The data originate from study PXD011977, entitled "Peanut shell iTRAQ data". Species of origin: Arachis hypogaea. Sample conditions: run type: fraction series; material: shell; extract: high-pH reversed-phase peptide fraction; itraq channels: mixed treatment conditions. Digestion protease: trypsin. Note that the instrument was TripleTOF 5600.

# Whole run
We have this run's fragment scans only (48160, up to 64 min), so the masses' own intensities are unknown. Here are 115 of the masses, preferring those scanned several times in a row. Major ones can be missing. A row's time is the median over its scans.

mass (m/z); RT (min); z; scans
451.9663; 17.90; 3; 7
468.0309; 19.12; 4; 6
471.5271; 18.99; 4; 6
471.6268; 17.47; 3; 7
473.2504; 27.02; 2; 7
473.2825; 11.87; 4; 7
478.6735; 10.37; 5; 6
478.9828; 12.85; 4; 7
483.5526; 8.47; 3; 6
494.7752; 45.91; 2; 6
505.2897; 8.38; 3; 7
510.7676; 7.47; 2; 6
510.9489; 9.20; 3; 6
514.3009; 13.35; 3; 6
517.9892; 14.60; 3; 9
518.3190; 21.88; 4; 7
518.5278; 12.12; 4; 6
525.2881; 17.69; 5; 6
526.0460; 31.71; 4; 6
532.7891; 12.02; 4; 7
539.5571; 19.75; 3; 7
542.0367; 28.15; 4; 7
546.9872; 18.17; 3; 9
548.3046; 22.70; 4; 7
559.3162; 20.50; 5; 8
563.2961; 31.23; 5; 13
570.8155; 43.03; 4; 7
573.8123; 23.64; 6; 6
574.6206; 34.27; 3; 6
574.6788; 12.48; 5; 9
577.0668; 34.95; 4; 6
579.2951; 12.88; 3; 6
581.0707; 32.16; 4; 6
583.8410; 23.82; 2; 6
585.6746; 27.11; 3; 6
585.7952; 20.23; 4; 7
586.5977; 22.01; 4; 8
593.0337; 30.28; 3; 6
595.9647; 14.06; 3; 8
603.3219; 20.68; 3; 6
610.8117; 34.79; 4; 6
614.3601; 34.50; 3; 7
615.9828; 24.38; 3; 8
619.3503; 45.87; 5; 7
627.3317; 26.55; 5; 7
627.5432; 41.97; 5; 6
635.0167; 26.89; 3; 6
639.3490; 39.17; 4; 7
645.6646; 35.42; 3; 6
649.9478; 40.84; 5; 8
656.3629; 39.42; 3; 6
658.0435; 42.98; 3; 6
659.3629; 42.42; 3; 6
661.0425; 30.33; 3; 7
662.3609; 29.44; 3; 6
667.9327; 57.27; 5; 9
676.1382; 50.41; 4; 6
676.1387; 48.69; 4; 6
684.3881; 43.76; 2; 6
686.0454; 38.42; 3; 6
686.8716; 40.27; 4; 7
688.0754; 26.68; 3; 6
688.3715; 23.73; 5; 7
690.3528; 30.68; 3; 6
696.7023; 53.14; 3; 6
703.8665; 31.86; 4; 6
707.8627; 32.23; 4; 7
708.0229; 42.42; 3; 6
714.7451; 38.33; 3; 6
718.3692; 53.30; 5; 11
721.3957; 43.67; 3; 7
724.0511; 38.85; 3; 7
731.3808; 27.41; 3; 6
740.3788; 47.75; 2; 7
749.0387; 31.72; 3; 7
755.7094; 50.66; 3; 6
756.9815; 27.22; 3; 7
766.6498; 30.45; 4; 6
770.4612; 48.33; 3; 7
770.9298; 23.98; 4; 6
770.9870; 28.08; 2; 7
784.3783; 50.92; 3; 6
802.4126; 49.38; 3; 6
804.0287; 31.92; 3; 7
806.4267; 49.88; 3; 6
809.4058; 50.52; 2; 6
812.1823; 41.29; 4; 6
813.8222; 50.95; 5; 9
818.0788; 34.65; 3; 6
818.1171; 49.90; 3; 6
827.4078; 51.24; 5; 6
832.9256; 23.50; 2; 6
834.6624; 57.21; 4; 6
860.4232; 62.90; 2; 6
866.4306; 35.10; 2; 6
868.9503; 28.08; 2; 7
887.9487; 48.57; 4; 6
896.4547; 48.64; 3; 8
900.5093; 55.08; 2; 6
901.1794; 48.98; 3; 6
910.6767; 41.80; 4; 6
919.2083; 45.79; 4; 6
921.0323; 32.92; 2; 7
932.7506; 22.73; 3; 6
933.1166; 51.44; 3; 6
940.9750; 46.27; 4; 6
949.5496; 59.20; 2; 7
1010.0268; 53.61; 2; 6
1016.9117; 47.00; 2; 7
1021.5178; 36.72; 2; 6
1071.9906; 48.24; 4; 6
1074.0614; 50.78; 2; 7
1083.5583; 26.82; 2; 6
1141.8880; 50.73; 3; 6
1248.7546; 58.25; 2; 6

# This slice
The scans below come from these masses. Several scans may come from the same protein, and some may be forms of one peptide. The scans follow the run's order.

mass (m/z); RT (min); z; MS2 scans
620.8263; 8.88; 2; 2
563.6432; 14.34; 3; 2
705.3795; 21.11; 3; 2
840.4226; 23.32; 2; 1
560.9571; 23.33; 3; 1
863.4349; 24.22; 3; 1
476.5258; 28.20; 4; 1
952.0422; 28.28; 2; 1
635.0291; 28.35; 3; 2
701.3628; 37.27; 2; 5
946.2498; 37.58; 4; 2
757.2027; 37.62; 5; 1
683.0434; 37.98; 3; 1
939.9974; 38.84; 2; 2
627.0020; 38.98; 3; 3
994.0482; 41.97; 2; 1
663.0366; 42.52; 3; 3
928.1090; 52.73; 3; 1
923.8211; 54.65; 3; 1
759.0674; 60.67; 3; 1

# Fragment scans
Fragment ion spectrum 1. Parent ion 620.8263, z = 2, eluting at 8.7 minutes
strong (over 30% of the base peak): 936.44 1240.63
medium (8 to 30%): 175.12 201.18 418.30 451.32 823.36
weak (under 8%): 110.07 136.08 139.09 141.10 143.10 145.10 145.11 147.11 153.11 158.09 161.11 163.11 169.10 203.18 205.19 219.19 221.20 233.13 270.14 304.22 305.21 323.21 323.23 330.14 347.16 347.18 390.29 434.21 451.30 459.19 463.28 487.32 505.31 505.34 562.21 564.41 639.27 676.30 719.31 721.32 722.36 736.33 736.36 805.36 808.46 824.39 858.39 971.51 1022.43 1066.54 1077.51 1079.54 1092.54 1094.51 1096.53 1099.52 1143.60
Proposed peptide: [iTRAQ8plex]-ISPYEGDR
Posterior probability: 99%
Protein: Protein disulfide-isomerase (Ahy_A07g033739, A0A445C9Y8)
Marked peaks:
823.36	y7
175.12	y1
418.30	b1
736.33	y6
136.08	immonium Y
347.16	y3
1066.54	b7
505.34	b2
487.32	b2-18
639.27	y5
805.36	y7-18
330.14	y3-17
158.09	y1-17
459.19	y4-17
562.21	int. PYEGD
719.31	y6-17

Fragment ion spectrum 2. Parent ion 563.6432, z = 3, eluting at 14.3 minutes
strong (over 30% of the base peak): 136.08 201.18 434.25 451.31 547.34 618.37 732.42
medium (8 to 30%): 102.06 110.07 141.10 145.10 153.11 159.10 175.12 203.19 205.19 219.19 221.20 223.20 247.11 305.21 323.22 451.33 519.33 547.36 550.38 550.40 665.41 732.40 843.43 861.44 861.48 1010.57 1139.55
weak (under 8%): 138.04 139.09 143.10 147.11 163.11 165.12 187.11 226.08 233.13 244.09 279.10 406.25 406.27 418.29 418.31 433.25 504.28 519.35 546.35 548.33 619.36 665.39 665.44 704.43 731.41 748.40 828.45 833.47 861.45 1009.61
Proposed peptide: [iTRAQ8plex]-EIANEYDVK[iTRAQ8plex]
Posterior probability: 99%
Protein: Protein disulfide-isomerase (Ahy_A07g033739, A0A445C9Y8)
Marked peaks:
434.25	b1
451.31	y1
136.08	immonium Y
547.34	b2
618.37	b3
732.42	b4
550.38	y2
665.41	y3
305.21	whole tag
1139.55	b7
226.08	int. NE-18
244.09	int. NE
519.35	a2
279.10	int. YD
861.45	b5
406.27	a1

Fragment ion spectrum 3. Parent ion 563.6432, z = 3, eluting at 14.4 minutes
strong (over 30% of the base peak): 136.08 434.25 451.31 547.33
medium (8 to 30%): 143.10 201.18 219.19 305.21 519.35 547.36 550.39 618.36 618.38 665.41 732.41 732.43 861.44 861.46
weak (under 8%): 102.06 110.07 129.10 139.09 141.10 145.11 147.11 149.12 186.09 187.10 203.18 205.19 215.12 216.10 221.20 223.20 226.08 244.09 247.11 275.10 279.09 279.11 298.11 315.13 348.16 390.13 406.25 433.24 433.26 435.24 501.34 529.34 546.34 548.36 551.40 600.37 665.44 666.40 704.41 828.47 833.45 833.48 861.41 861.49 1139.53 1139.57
The same precursor as scan 2 and at about the same time. Recurring here: scan 2's b2, b3, b4, b5, b7, y1, y2 and y3.
Proposed peptide: [iTRAQ8plex]-EIANEYDVK[iTRAQ8plex]
Posterior probability: 99%
Protein: Protein disulfide-isomerase (Ahy_A07g033739, A0A445C9Y8)
Marked peaks:
434.25	b1
451.31	y1
136.08	immonium Y
547.33	b2
618.38	b3
550.39	y2
861.46	b5
665.41	y3
732.43	b4
305.21	whole tag
519.35	a2
244.09	int. NE
226.08	int. NE-18
406.25	a1
1139.57	b7
216.10	int. NE-28
102.06	immonium E
186.09	int. AN
315.13	int. ANE
828.47	y4
600.37	b3-18
529.34	b2-18

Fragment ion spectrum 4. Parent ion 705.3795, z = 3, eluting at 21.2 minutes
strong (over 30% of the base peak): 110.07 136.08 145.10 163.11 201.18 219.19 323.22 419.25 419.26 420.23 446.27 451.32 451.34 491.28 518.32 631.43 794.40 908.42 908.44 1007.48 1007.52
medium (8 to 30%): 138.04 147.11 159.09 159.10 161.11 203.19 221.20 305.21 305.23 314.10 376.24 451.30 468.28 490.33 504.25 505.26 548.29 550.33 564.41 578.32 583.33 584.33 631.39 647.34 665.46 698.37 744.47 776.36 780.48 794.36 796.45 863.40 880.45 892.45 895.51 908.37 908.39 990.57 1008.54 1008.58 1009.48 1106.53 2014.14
Proposed peptide: [iTRAQ8plex]-DASSENIVPDDTIK[iTRAQ8plex] selected as M+2
Posterior probability: 85%
Could also be: [iTRAQ8plex]-DASSENVIPDDTIK[iTRAQ8plex] selected as M+2, probability 10%
Protein: dolichyl-diphosphooligosaccharide--protein glycotransferase (Ahy_B04g069046, A0A444ZBI0)
Marked peaks for the first candidate:
451.32	y1
908.42	b6
794.40	b5
491.28	b2
564.41	y2
578.32	b3
780.48	y4
895.51	y5
665.46	y3
647.34	b4-18

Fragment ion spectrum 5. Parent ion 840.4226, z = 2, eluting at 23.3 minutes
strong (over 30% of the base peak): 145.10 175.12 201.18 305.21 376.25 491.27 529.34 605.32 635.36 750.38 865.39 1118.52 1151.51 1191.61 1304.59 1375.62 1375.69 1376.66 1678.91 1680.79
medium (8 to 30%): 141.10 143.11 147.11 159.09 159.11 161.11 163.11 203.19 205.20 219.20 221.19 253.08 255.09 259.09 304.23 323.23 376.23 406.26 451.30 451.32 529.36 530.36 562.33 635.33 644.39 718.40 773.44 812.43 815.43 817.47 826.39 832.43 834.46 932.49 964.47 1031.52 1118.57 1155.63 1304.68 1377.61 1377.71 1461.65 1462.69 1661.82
Proposed peptide: [iTRAQ8plex]-AWSEEEDIQLR
Posterior probability: 90%
Protein: Uncharacterized protein (Ahy_A08g038558, A0A445BTR1)
Marked peaks:
376.25	b1
1375.62	b9-17
1304.59	y10
529.34	y4
1118.52	y9
175.12	y1
1151.51	b7
562.33	b2

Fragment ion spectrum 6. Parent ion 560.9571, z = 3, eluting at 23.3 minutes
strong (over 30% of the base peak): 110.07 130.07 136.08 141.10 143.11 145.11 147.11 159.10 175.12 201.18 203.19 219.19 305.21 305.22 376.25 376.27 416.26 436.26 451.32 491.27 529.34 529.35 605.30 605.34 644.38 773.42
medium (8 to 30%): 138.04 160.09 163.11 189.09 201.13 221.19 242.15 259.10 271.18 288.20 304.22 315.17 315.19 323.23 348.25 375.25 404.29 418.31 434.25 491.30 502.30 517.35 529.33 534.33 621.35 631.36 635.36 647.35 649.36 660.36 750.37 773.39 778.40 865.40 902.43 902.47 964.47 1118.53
Proposed peptide: [iTRAQ8plex]-AWSEEEDIQLR selected as M+1
Posterior probability: 99%
Protein: Uncharacterized protein (Ahy_A08g038558, A0A445BTR1)
Marked peaks:
376.25	b1
175.12	y1
644.38	y5
416.26	y3
305.21	whole tag
773.42	y6
529.34	y4
778.40	b4
534.33	a2
649.36	b3
288.20	y2
631.36	b3-18
271.18	y2-17
348.25	a1
902.47	y7
1118.53	y9

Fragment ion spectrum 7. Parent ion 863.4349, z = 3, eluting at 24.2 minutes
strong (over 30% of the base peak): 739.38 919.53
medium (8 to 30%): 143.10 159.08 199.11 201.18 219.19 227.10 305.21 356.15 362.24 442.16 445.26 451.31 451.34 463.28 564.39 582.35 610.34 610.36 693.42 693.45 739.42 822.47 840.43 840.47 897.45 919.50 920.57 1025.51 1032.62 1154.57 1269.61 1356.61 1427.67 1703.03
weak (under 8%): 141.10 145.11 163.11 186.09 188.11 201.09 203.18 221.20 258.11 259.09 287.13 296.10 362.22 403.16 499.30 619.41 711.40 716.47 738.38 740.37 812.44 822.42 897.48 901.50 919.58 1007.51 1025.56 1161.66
Proposed peptide: [iTRAQ8plex]-GTFETGQEDSAEIPEELK[iTRAQ8plex]
Posterior probability: 99%
Protein: AAA+ ATPase domain-containing protein (Ahy_A10g048469, A0A445B570)
Marked peaks:
919.53	y5
739.38	b4
1025.51	b7
451.31	y1
1154.57	b8
840.43	b5
610.34	b3
1356.61	b10
822.47	y4
564.39	y2
463.28	b2
693.42	y3
1032.62	y6
897.45	b6
582.35	a3
445.26	b2-18
1427.67	b11
812.44	a5
1161.66	y7
287.13	int. TGQ
259.09	int. EE
1007.51	b7-18
362.22	b1
822.42	b5-18

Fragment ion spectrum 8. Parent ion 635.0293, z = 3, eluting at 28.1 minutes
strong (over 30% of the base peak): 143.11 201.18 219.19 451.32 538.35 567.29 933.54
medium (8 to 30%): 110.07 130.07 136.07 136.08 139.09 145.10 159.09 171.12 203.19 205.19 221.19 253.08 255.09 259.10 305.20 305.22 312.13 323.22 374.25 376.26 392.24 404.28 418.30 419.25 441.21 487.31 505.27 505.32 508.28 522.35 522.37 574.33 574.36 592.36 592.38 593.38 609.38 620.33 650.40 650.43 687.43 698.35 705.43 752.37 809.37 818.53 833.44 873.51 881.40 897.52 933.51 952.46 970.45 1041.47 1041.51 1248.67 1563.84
Proposed peptide: [iTRAQ8plex]-SLSLLDPTYASK[iTRAQ8plex]
Posterior probability: 99%
Protein: dolichyl-diphosphooligosaccharide--protein glycotransferase (Ahy_B04g069046, A0A444ZBI0)
Marked peaks:
451.32	y1
933.54	b6
538.35	y2
136.07	immonium Y
392.24	b1
609.38	y3
305.20	y3^2
592.36	b3
687.43	b4-18
873.51	y5
487.31	b2-18
505.32	b2
818.53	b5
574.36	b3-18

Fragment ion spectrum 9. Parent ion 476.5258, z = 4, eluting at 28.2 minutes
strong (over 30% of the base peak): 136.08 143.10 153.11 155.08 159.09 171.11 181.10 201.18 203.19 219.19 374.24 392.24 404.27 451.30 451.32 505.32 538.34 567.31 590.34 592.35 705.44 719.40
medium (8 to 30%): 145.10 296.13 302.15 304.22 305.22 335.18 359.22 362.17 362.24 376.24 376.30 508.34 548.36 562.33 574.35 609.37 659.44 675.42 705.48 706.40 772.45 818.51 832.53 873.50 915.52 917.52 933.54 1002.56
The same neutral mass as scan 8, at another charge and at about the same time. Recurring here: that scan's b2, b3, b5, b6, y1, y2, y3 and y5.
Proposed peptide: [iTRAQ8plex]-SLSLLDPTYASK[iTRAQ8plex]
Posterior probability: 99%
Protein: dolichyl-diphosphooligosaccharide--protein glycotransferase (Ahy_B04g069046, A0A444ZBI0)
Marked peaks:
136.08	immonium Y
451.32	y1
392.24	b1
592.35	b3
505.32	b2
538.34	y2
705.44	b4
574.35	b3-18
772.45	y4
609.37	y3
362.17	int. PTY
818.51	b5
873.50	y5
933.54	b6

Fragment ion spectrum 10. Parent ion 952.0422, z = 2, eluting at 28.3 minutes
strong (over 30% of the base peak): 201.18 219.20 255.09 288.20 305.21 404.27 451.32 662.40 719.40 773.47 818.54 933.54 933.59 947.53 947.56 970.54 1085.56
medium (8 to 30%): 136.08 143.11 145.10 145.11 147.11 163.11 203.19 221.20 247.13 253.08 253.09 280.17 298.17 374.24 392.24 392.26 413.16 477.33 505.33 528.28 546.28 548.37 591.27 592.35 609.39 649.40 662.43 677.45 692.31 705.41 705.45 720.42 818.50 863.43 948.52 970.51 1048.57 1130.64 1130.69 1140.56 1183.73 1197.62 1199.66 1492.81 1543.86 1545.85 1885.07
The same neutral mass as scan 8, in a different charge state and at about the same time. Shared peaks include scan 8's b1, b2, b3, b5, b6, y1 and y3.
Proposed peptide: [iTRAQ8plex]-SLSLLDPTYASK[iTRAQ8plex]
Posterior probability: 99%
Protein: dolichyl-diphosphooligosaccharide--protein glycotransferase (Ahy_B04g069046, A0A444ZBI0)
Marked peaks:
933.54	b6
970.54	y6
451.32	y1
1085.56	y7
818.54	b5
392.24	b1
592.35	b3
136.08	immonium Y
705.45	b4
609.39	y3
505.33	b2
477.33	a2

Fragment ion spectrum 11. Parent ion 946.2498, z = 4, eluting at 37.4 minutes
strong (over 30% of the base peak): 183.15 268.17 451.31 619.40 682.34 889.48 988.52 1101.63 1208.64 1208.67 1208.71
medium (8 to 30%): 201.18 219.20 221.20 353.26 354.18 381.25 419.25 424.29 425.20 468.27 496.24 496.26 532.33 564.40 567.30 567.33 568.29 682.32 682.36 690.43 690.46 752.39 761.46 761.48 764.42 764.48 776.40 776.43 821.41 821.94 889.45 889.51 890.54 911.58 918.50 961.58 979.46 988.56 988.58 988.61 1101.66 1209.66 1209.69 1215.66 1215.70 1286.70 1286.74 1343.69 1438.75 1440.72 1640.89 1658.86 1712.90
Proposed peptide: [iTRAQ8plex]-NIEDLVLNAGSGGGGAVAVAAPAGGAAAGGAAEAAPAK[iTRAQ8plex]
Posterior probability: 90%
Protein: 60S acidic ribosomal protein (Ahy_A10g048965, A0A445B6A4)
Marked peaks:
619.40	y3
451.31	y1
889.48	b5
988.56	b6
1286.74	b9
776.40	b4
1101.66	b7
381.25	y5^2
761.48	y5
419.25	b1
1712.90	y18
1215.70	b8
1658.86	b15
532.33	b2
1438.75	y33-17^2
764.42	y16-17^2
890.54	y6

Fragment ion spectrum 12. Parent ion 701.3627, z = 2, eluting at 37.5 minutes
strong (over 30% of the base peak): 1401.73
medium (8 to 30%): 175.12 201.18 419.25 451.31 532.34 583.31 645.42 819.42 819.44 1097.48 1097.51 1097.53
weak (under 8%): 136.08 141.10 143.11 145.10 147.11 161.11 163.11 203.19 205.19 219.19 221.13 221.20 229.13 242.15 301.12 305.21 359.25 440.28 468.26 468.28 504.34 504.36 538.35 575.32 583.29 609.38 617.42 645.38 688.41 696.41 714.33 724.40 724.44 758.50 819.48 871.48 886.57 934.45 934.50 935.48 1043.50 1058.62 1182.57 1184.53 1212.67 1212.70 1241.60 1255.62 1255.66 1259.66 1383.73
Proposed peptide: [iTRAQ8plex]-YDMLAELSR
Posterior probability: 90%
Protein: ABC transporter domain-containing protein (Ahy_B08g089516, A0A444XY47)
Marked peaks:
583.31	b2
819.44	y7
175.12	y1
934.45	y8
468.28	b1
714.33	b3
575.32	y5
305.21	whole tag
440.28	a1
688.41	y6

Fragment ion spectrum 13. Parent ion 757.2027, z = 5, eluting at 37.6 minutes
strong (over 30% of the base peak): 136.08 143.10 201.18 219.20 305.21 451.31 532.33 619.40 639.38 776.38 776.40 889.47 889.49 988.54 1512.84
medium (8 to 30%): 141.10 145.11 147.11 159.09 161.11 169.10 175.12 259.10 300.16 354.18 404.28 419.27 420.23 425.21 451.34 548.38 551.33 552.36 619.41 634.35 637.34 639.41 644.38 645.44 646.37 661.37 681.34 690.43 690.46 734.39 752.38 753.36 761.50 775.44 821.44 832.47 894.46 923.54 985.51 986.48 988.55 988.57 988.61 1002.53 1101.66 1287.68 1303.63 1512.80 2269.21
Same neutral mass as scan 11, at another charge and at about the same time. The peaks in common include scan 11's b2, b4, b5, b6, b7, y1 and y3.
Proposed peptide: [iTRAQ8plex]-NIEDLVLNAGSGGGGAVAVAAPAGGAAAGGAAEAAPAK[iTRAQ8plex]
Posterior probability: 60%
Protein: 60S acidic ribosomal protein (Ahy_A10g048965, A0A445B6A4), if the peptide is right
Marked peaks:
451.31	y1
889.49	b5
776.40	b4
532.33	b2
305.21	whole tag
1101.66	b7
988.57	b6
821.44	y17^2
619.41	y3

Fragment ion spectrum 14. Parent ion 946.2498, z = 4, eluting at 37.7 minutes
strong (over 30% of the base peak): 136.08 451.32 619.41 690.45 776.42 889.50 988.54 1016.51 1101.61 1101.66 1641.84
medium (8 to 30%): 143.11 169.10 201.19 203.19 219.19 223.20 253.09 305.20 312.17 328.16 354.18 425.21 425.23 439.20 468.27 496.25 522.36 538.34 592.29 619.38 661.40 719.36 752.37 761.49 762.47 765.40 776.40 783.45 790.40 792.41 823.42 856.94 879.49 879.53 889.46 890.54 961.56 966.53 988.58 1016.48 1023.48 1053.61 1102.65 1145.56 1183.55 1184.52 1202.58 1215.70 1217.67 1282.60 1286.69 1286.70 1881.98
Same precursor as scan 11 and at about the same time. The peaks in common include scan 11's b4, b6, b7, b8, y1, y3, y5 and y6.
Proposed peptide: [iTRAQ8plex]-NIEDLVLNAGSGGGGAVAVAAPAGGAAAGGAAEAAPAK[iTRAQ8plex]
Posterior probability: 90%
Protein: 60S acidic ribosomal protein (Ahy_A10g048965, A0A445B6A4)
Marked peaks:
619.41	y3
988.54	b6
889.50	b5
451.32	y1
1101.66	b7
1641.84	b15-17
690.45	y4
1215.70	b8
354.18	int. PAGGA
961.56	y7
1286.70	b9
776.40	b4
761.49	y5
522.36	y2
1217.67	y11
1881.98	b18-18
890.54	y6

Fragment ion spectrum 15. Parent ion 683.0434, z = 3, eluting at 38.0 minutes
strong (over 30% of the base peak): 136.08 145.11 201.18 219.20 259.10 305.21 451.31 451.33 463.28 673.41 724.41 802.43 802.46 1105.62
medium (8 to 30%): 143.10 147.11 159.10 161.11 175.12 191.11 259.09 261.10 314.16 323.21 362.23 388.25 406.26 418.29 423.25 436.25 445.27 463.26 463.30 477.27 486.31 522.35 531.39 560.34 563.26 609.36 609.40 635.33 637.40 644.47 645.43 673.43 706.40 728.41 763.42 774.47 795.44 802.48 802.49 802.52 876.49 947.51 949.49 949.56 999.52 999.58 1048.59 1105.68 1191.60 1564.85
Proposed peptide: [iTRAQ8plex]-TGPLEFVGFADSAK[iTRAQ8plex]
Posterior probability: 99%
Protein: Cupin type-1 domain-containing protein (Ahy_A03g016839, A0A445E4H2)
Marked peaks:
802.46	b5
451.31	y1
1105.62	b8
463.28	b2
724.41	y4
673.41	b4
406.26	b1
445.27	b2-18
795.44	y5
1048.59	b7
999.52	y7
522.35	y2
560.34	b3
706.40	y4-18

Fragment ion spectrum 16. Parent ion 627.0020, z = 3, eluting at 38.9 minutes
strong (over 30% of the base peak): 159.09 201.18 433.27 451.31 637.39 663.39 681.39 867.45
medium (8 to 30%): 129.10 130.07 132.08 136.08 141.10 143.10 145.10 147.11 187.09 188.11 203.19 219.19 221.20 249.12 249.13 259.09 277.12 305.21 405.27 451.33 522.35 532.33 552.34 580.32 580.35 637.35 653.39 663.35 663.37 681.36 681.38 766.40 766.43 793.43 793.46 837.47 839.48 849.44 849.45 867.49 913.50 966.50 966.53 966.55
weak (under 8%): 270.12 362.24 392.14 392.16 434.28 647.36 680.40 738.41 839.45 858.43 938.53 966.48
Proposed peptide: [iTRAQ8plex]-QFTWVFEDAK[iTRAQ8plex]
Posterior probability: 99%
Protein: Glucose-1-phosphate adenylyltransferase (Ahy_A07g036278, A0A445CFS5)
Marked peaks:
433.27	b1
159.09	immonium W
681.39	b3
637.39	y3
867.45	b4
522.35	y2
580.35	b2
451.33	y1
663.37	b3-18
913.50	y5
849.45	b4-18
552.34	a2
305.21	whole tag
766.43	y4
405.27	a1
277.12	int. FE
839.48	a4
653.39	a3
966.53	b5

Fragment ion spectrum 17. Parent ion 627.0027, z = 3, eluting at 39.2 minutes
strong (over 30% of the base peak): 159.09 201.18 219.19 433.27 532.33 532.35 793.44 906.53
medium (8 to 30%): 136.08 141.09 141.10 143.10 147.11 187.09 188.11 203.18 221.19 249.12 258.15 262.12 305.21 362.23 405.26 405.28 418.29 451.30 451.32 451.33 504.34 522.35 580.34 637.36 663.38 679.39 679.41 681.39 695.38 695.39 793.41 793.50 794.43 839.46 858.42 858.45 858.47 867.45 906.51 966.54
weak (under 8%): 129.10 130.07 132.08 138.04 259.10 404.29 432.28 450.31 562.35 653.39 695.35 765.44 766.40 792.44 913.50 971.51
The same precursor as scan 16 and at about the same time. The peaks in common include scan 16's b1, b2, b3, b4, b5, y1, y2 and y5.
Proposed peptide: [iTRAQ8plex]-QFTWVFEDAK[iTRAQ8plex]
Posterior probability: 99%
Protein: Glucose-1-phosphate adenylyltransferase (Ahy_A07g036278, A0A445CFS5)
Marked peaks:
433.27	b1
159.09	immonium W
580.34	b2
451.32	y1
663.38	b3-18
305.21	whole tag
405.28	a1
522.35	y2
966.54	b5
867.45	b4
681.39	b3
913.50	y5
653.39	a3

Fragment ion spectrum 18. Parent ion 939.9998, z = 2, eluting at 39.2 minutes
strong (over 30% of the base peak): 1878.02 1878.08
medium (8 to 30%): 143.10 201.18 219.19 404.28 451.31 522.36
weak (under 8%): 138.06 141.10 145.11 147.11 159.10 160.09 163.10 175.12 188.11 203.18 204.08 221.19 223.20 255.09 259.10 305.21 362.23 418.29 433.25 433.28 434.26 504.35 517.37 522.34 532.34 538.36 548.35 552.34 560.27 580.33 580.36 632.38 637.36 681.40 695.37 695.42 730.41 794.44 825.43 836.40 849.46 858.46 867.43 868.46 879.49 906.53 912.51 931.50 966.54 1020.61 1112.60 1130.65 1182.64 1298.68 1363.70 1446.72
The same neutral mass as scan 16, in a different charge state and at about the same time. Shared peaks include that scan's b1, b3 and b5.
Proposed peptide: [iTRAQ8plex]-QFTWVFEDAK[iTRAQ8plex]
Posterior probability: 90%
Protein: Glucose-1-phosphate adenylyltransferase (Ahy_A07g036278, A0A445CFS5)
Marked peaks:
451.31	y1
522.36	y2
433.28	b1
305.21	whole tag
580.33	b2
931.50	parent-17^2
966.54	b5
681.40	b3
849.46	b4-18
504.35	y2-18
552.34	a2

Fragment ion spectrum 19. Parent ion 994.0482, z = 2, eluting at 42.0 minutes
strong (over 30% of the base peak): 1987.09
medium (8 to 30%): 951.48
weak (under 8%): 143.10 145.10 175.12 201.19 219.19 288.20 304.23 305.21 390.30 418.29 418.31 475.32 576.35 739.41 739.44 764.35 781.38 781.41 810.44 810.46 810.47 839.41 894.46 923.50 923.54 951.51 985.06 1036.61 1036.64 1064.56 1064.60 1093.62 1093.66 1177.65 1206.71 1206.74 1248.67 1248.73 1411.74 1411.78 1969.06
Proposed peptide: [iTRAQ8plex]-LGTYALIGLPSSYATR
Posterior probability: 99%
Protein: 3-isopropylmalate dehydratase (DS421_19g637470, A0A6B9V4X4)
Marked peaks:
1987.09	parent
951.48	y9
418.29	b1
781.38	y7
1064.56	y10
923.54	b6
810.47	b5
1177.65	y11
1411.74	y13
1036.64	b7
739.44	b4
175.12	y1
305.21	whole tag
390.30	a1
1248.67	y12
1206.74	b9
475.32	b2
894.46	y8
764.35	y7-17
576.35	b3
985.06	parent-18^2
1093.66	b8

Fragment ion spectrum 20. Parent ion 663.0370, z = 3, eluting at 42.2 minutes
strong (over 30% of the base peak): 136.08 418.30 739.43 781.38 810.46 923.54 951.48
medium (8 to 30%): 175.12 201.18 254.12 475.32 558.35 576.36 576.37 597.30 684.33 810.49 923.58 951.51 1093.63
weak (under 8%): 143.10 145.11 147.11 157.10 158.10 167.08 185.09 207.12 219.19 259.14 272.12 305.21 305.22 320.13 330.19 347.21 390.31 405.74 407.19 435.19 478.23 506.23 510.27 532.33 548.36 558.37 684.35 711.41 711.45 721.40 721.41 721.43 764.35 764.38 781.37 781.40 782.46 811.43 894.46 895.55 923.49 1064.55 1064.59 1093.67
The same neutral mass as scan 19, at another charge and at about the same time. Shared peaks include scan 19's b4, b5, b6, b8, y1, y7, y8 and y9.
Proposed peptide: [iTRAQ8plex]-LGTYALIGLPSSYATR
Posterior probability: 99%
Protein: 3-isopropylmalate dehydratase (DS421_19g637470, A0A6B9V4X4)
Marked peaks:
781.38	y7
810.46	b5
739.43	b4
923.54	b6
951.48	y9
136.08	immonium Y
418.30	b1
558.35	b3-18
576.37	b3
684.33	y6
475.32	b2
175.12	y1
597.30	y5
185.09	int. PS
259.14	y2-17
1064.59	y10
764.35	y7-17
895.55	a6
721.43	b4-18
272.12	int. PSS
1093.67	b8
510.27	y4
390.31	a1
894.46	y8
435.19	int. PSSY

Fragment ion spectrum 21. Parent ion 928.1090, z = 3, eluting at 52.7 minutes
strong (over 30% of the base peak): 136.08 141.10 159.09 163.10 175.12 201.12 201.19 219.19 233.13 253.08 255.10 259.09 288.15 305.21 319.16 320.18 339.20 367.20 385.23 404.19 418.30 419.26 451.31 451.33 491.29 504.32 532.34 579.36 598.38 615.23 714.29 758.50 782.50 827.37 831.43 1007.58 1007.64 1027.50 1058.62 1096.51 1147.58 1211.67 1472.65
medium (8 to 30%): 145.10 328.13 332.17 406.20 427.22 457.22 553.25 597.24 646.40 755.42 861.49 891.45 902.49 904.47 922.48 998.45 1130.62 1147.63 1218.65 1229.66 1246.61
Proposed peptide: no peptide assigned

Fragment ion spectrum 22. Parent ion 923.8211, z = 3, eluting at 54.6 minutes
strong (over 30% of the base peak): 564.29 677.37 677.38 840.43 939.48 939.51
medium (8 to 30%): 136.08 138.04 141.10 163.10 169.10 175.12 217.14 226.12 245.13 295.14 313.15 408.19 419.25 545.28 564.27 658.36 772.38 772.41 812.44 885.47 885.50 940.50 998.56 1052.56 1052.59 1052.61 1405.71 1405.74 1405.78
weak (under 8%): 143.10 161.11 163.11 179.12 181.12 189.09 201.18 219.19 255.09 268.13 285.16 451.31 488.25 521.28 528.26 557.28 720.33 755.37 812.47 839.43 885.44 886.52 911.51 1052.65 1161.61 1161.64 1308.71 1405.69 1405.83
Proposed peptide: [iTRAQ8plex]-SGDIYVIPAGSPFYLLNIGQGQR
Posterior probability: 99%
Protein: Cupin type-1 domain-containing protein (Ahy_A03g016839, A0A445E4H2)
Marked peaks:
840.43	b5
564.29	b3
939.51	b6
677.38	b4
545.28	y5
998.56	y9
885.50	y8
136.08	immonium Y
245.13	int. PF
217.14	int. PF-28
1052.59	b7
772.41	y7
408.19	int. PFY
169.10	int. PA
313.15	int. PAGS
1405.74	y12
175.12	y1
658.36	y6
812.44	a5
141.10	int. PA-28
911.51	a6
557.28	int. PAGSPF
528.26	y5-17
1308.71	y11
1161.64	y10
285.16	int. NIG
755.37	y7-17
488.25	y4

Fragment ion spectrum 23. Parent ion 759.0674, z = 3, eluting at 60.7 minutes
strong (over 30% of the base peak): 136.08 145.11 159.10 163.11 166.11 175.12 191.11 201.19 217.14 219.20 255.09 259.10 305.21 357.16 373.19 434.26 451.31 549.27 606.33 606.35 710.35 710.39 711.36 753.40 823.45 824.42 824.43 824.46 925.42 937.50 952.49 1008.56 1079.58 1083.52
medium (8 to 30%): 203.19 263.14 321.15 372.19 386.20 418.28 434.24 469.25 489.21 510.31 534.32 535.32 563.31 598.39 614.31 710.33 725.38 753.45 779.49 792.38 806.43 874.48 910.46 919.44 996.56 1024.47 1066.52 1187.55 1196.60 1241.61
Proposed peptide: [iTRAQ8plex]-ETAFALAALMEIPFQYR
Posterior probability: 99%
Protein: VWFA domain-containing protein (Ahy_A08g040943, A0A445C146)
Marked peaks:
136.08	immonium Y
1008.56	b7
952.49	y7
373.19	int. PFQ
1083.52	y8
753.40	b4
434.26	b1
824.46	b5
175.12	y1
710.35	y5
1079.58	b8
305.21	whole tag
606.35	b3
823.45	y6
806.43	b5-18
1196.60	y9
321.15	y2-17

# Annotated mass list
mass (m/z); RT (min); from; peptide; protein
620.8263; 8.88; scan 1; [iTRAQ8plex]-ISPYEGDR; Protein disulfide-isomerase (A0A445C9Y8)
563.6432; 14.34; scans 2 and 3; [iTRAQ8plex]-EIANEYDVK[iTRAQ8plex]; Protein disulfide-isomerase (A0A445C9Y8)
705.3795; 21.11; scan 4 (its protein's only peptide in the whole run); [iTRAQ8plex]-DASSENIVPDDTIK[iTRAQ8plex] selected as M+2; dolichyl-diphosphooligosaccharide--protein glycotransferase (A0A444ZBI0) (rests on one peptide)
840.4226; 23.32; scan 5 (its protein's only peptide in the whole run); [iTRAQ8plex]-AWSEEEDIQLR; Uncharacterized protein (A0A445BTR1) (rests on one peptide)
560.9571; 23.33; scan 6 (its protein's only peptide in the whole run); [iTRAQ8plex]-AWSEEEDIQLR selected as M+1; Uncharacterized protein (A0A445BTR1) (rests on one peptide)
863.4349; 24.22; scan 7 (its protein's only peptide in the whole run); [iTRAQ8plex]-GTFETGQEDSAEIPEELK[iTRAQ8plex]; AAA+ ATPase domain-containing protein (A0A445B570) (rests on one peptide)
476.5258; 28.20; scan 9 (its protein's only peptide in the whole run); [iTRAQ8plex]-SLSLLDPTYASK[iTRAQ8plex]; dolichyl-diphosphooligosaccharide--protein glycotransferase (A0A444ZBI0) (rests on one peptide)
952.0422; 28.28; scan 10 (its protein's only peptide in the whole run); [iTRAQ8plex]-SLSLLDPTYASK[iTRAQ8plex]; dolichyl-diphosphooligosaccharide--protein glycotransferase (A0A444ZBI0) (rests on one peptide)
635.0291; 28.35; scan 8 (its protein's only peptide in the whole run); [iTRAQ8plex]-SLSLLDPTYASK[iTRAQ8plex]; dolichyl-diphosphooligosaccharide--protein glycotransferase (A0A444ZBI0) (rests on one peptide)
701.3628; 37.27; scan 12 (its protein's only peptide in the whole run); [iTRAQ8plex]-YDMLAELSR; ABC transporter domain-containing protein (A0A444XY47) (rests on one peptide)
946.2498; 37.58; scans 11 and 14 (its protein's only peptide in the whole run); [iTRAQ8plex]-NIEDLVLNAGSGGGGAVAVAAPAGGAAAGGAAEAAPAK[iTRAQ8plex]; 60S acidic ribosomal protein (A0A445B6A4) (rests on one peptide)
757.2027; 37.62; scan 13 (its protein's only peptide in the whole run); [iTRAQ8plex]-NIEDLVLNAGSGGGGAVAVAAPAGGAAAGGAAEAAPAK[iTRAQ8plex] (uncertain); 60S acidic ribosomal protein (A0A445B6A4), if the peptide is right (rests on one peptide)
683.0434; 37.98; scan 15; [iTRAQ8plex]-TGPLEFVGFADSAK[iTRAQ8plex]; Cupin type-1 domain-containing protein (A0A445E4H2)
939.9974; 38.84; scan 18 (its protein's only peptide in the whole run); [iTRAQ8plex]-QFTWVFEDAK[iTRAQ8plex]; Glucose-1-phosphate adenylyltransferase (A0A445CFS5) (rests on one peptide)
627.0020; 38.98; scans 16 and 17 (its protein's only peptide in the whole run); [iTRAQ8plex]-QFTWVFEDAK[iTRAQ8plex]; Glucose-1-phosphate adenylyltransferase (A0A445CFS5) (rests on one peptide)
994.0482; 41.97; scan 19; [iTRAQ8plex]-LGTYALIGLPSSYATR; 3-isopropylmalate dehydratase (A0A6B9V4X4)
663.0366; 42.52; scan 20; [iTRAQ8plex]-LGTYALIGLPSSYATR; 3-isopropylmalate dehydratase (A0A6B9V4X4)
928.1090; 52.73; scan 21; unlabelled; -
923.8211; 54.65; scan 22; [iTRAQ8plex]-SGDIYVIPAGSPFYLLNIGQGQR; Cupin type-1 domain-containing protein (A0A445E4H2)
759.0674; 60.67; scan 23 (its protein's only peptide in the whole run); [iTRAQ8plex]-ETAFALAALMEIPFQYR; VWFA domain-containing protein (A0A445C146) (rests on one peptide)

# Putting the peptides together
- Scans 1, 2 and 3: 2 peptides of Protein disulfide-isomerase (Ahy_A07g033739, A0A445C9Y8). These scans cover residues 101-109 and 465-472 of its 509 residues.
- Scans 4, 8, 9 and 10: 2 peptides of dolichyl-diphosphooligosaccharide--protein glycotransferase (Ahy_B04g069046, A0A444ZBI0). These scans cover residues 456-467 and 576-589 of its 896 residues.
- Scans 15 and 22: 2 peptides of Cupin type-1 domain-containing protein (Ahy_A03g016839, A0A445E4H2). These scans cover residues 139-161 and 412-425 of its 601 residues.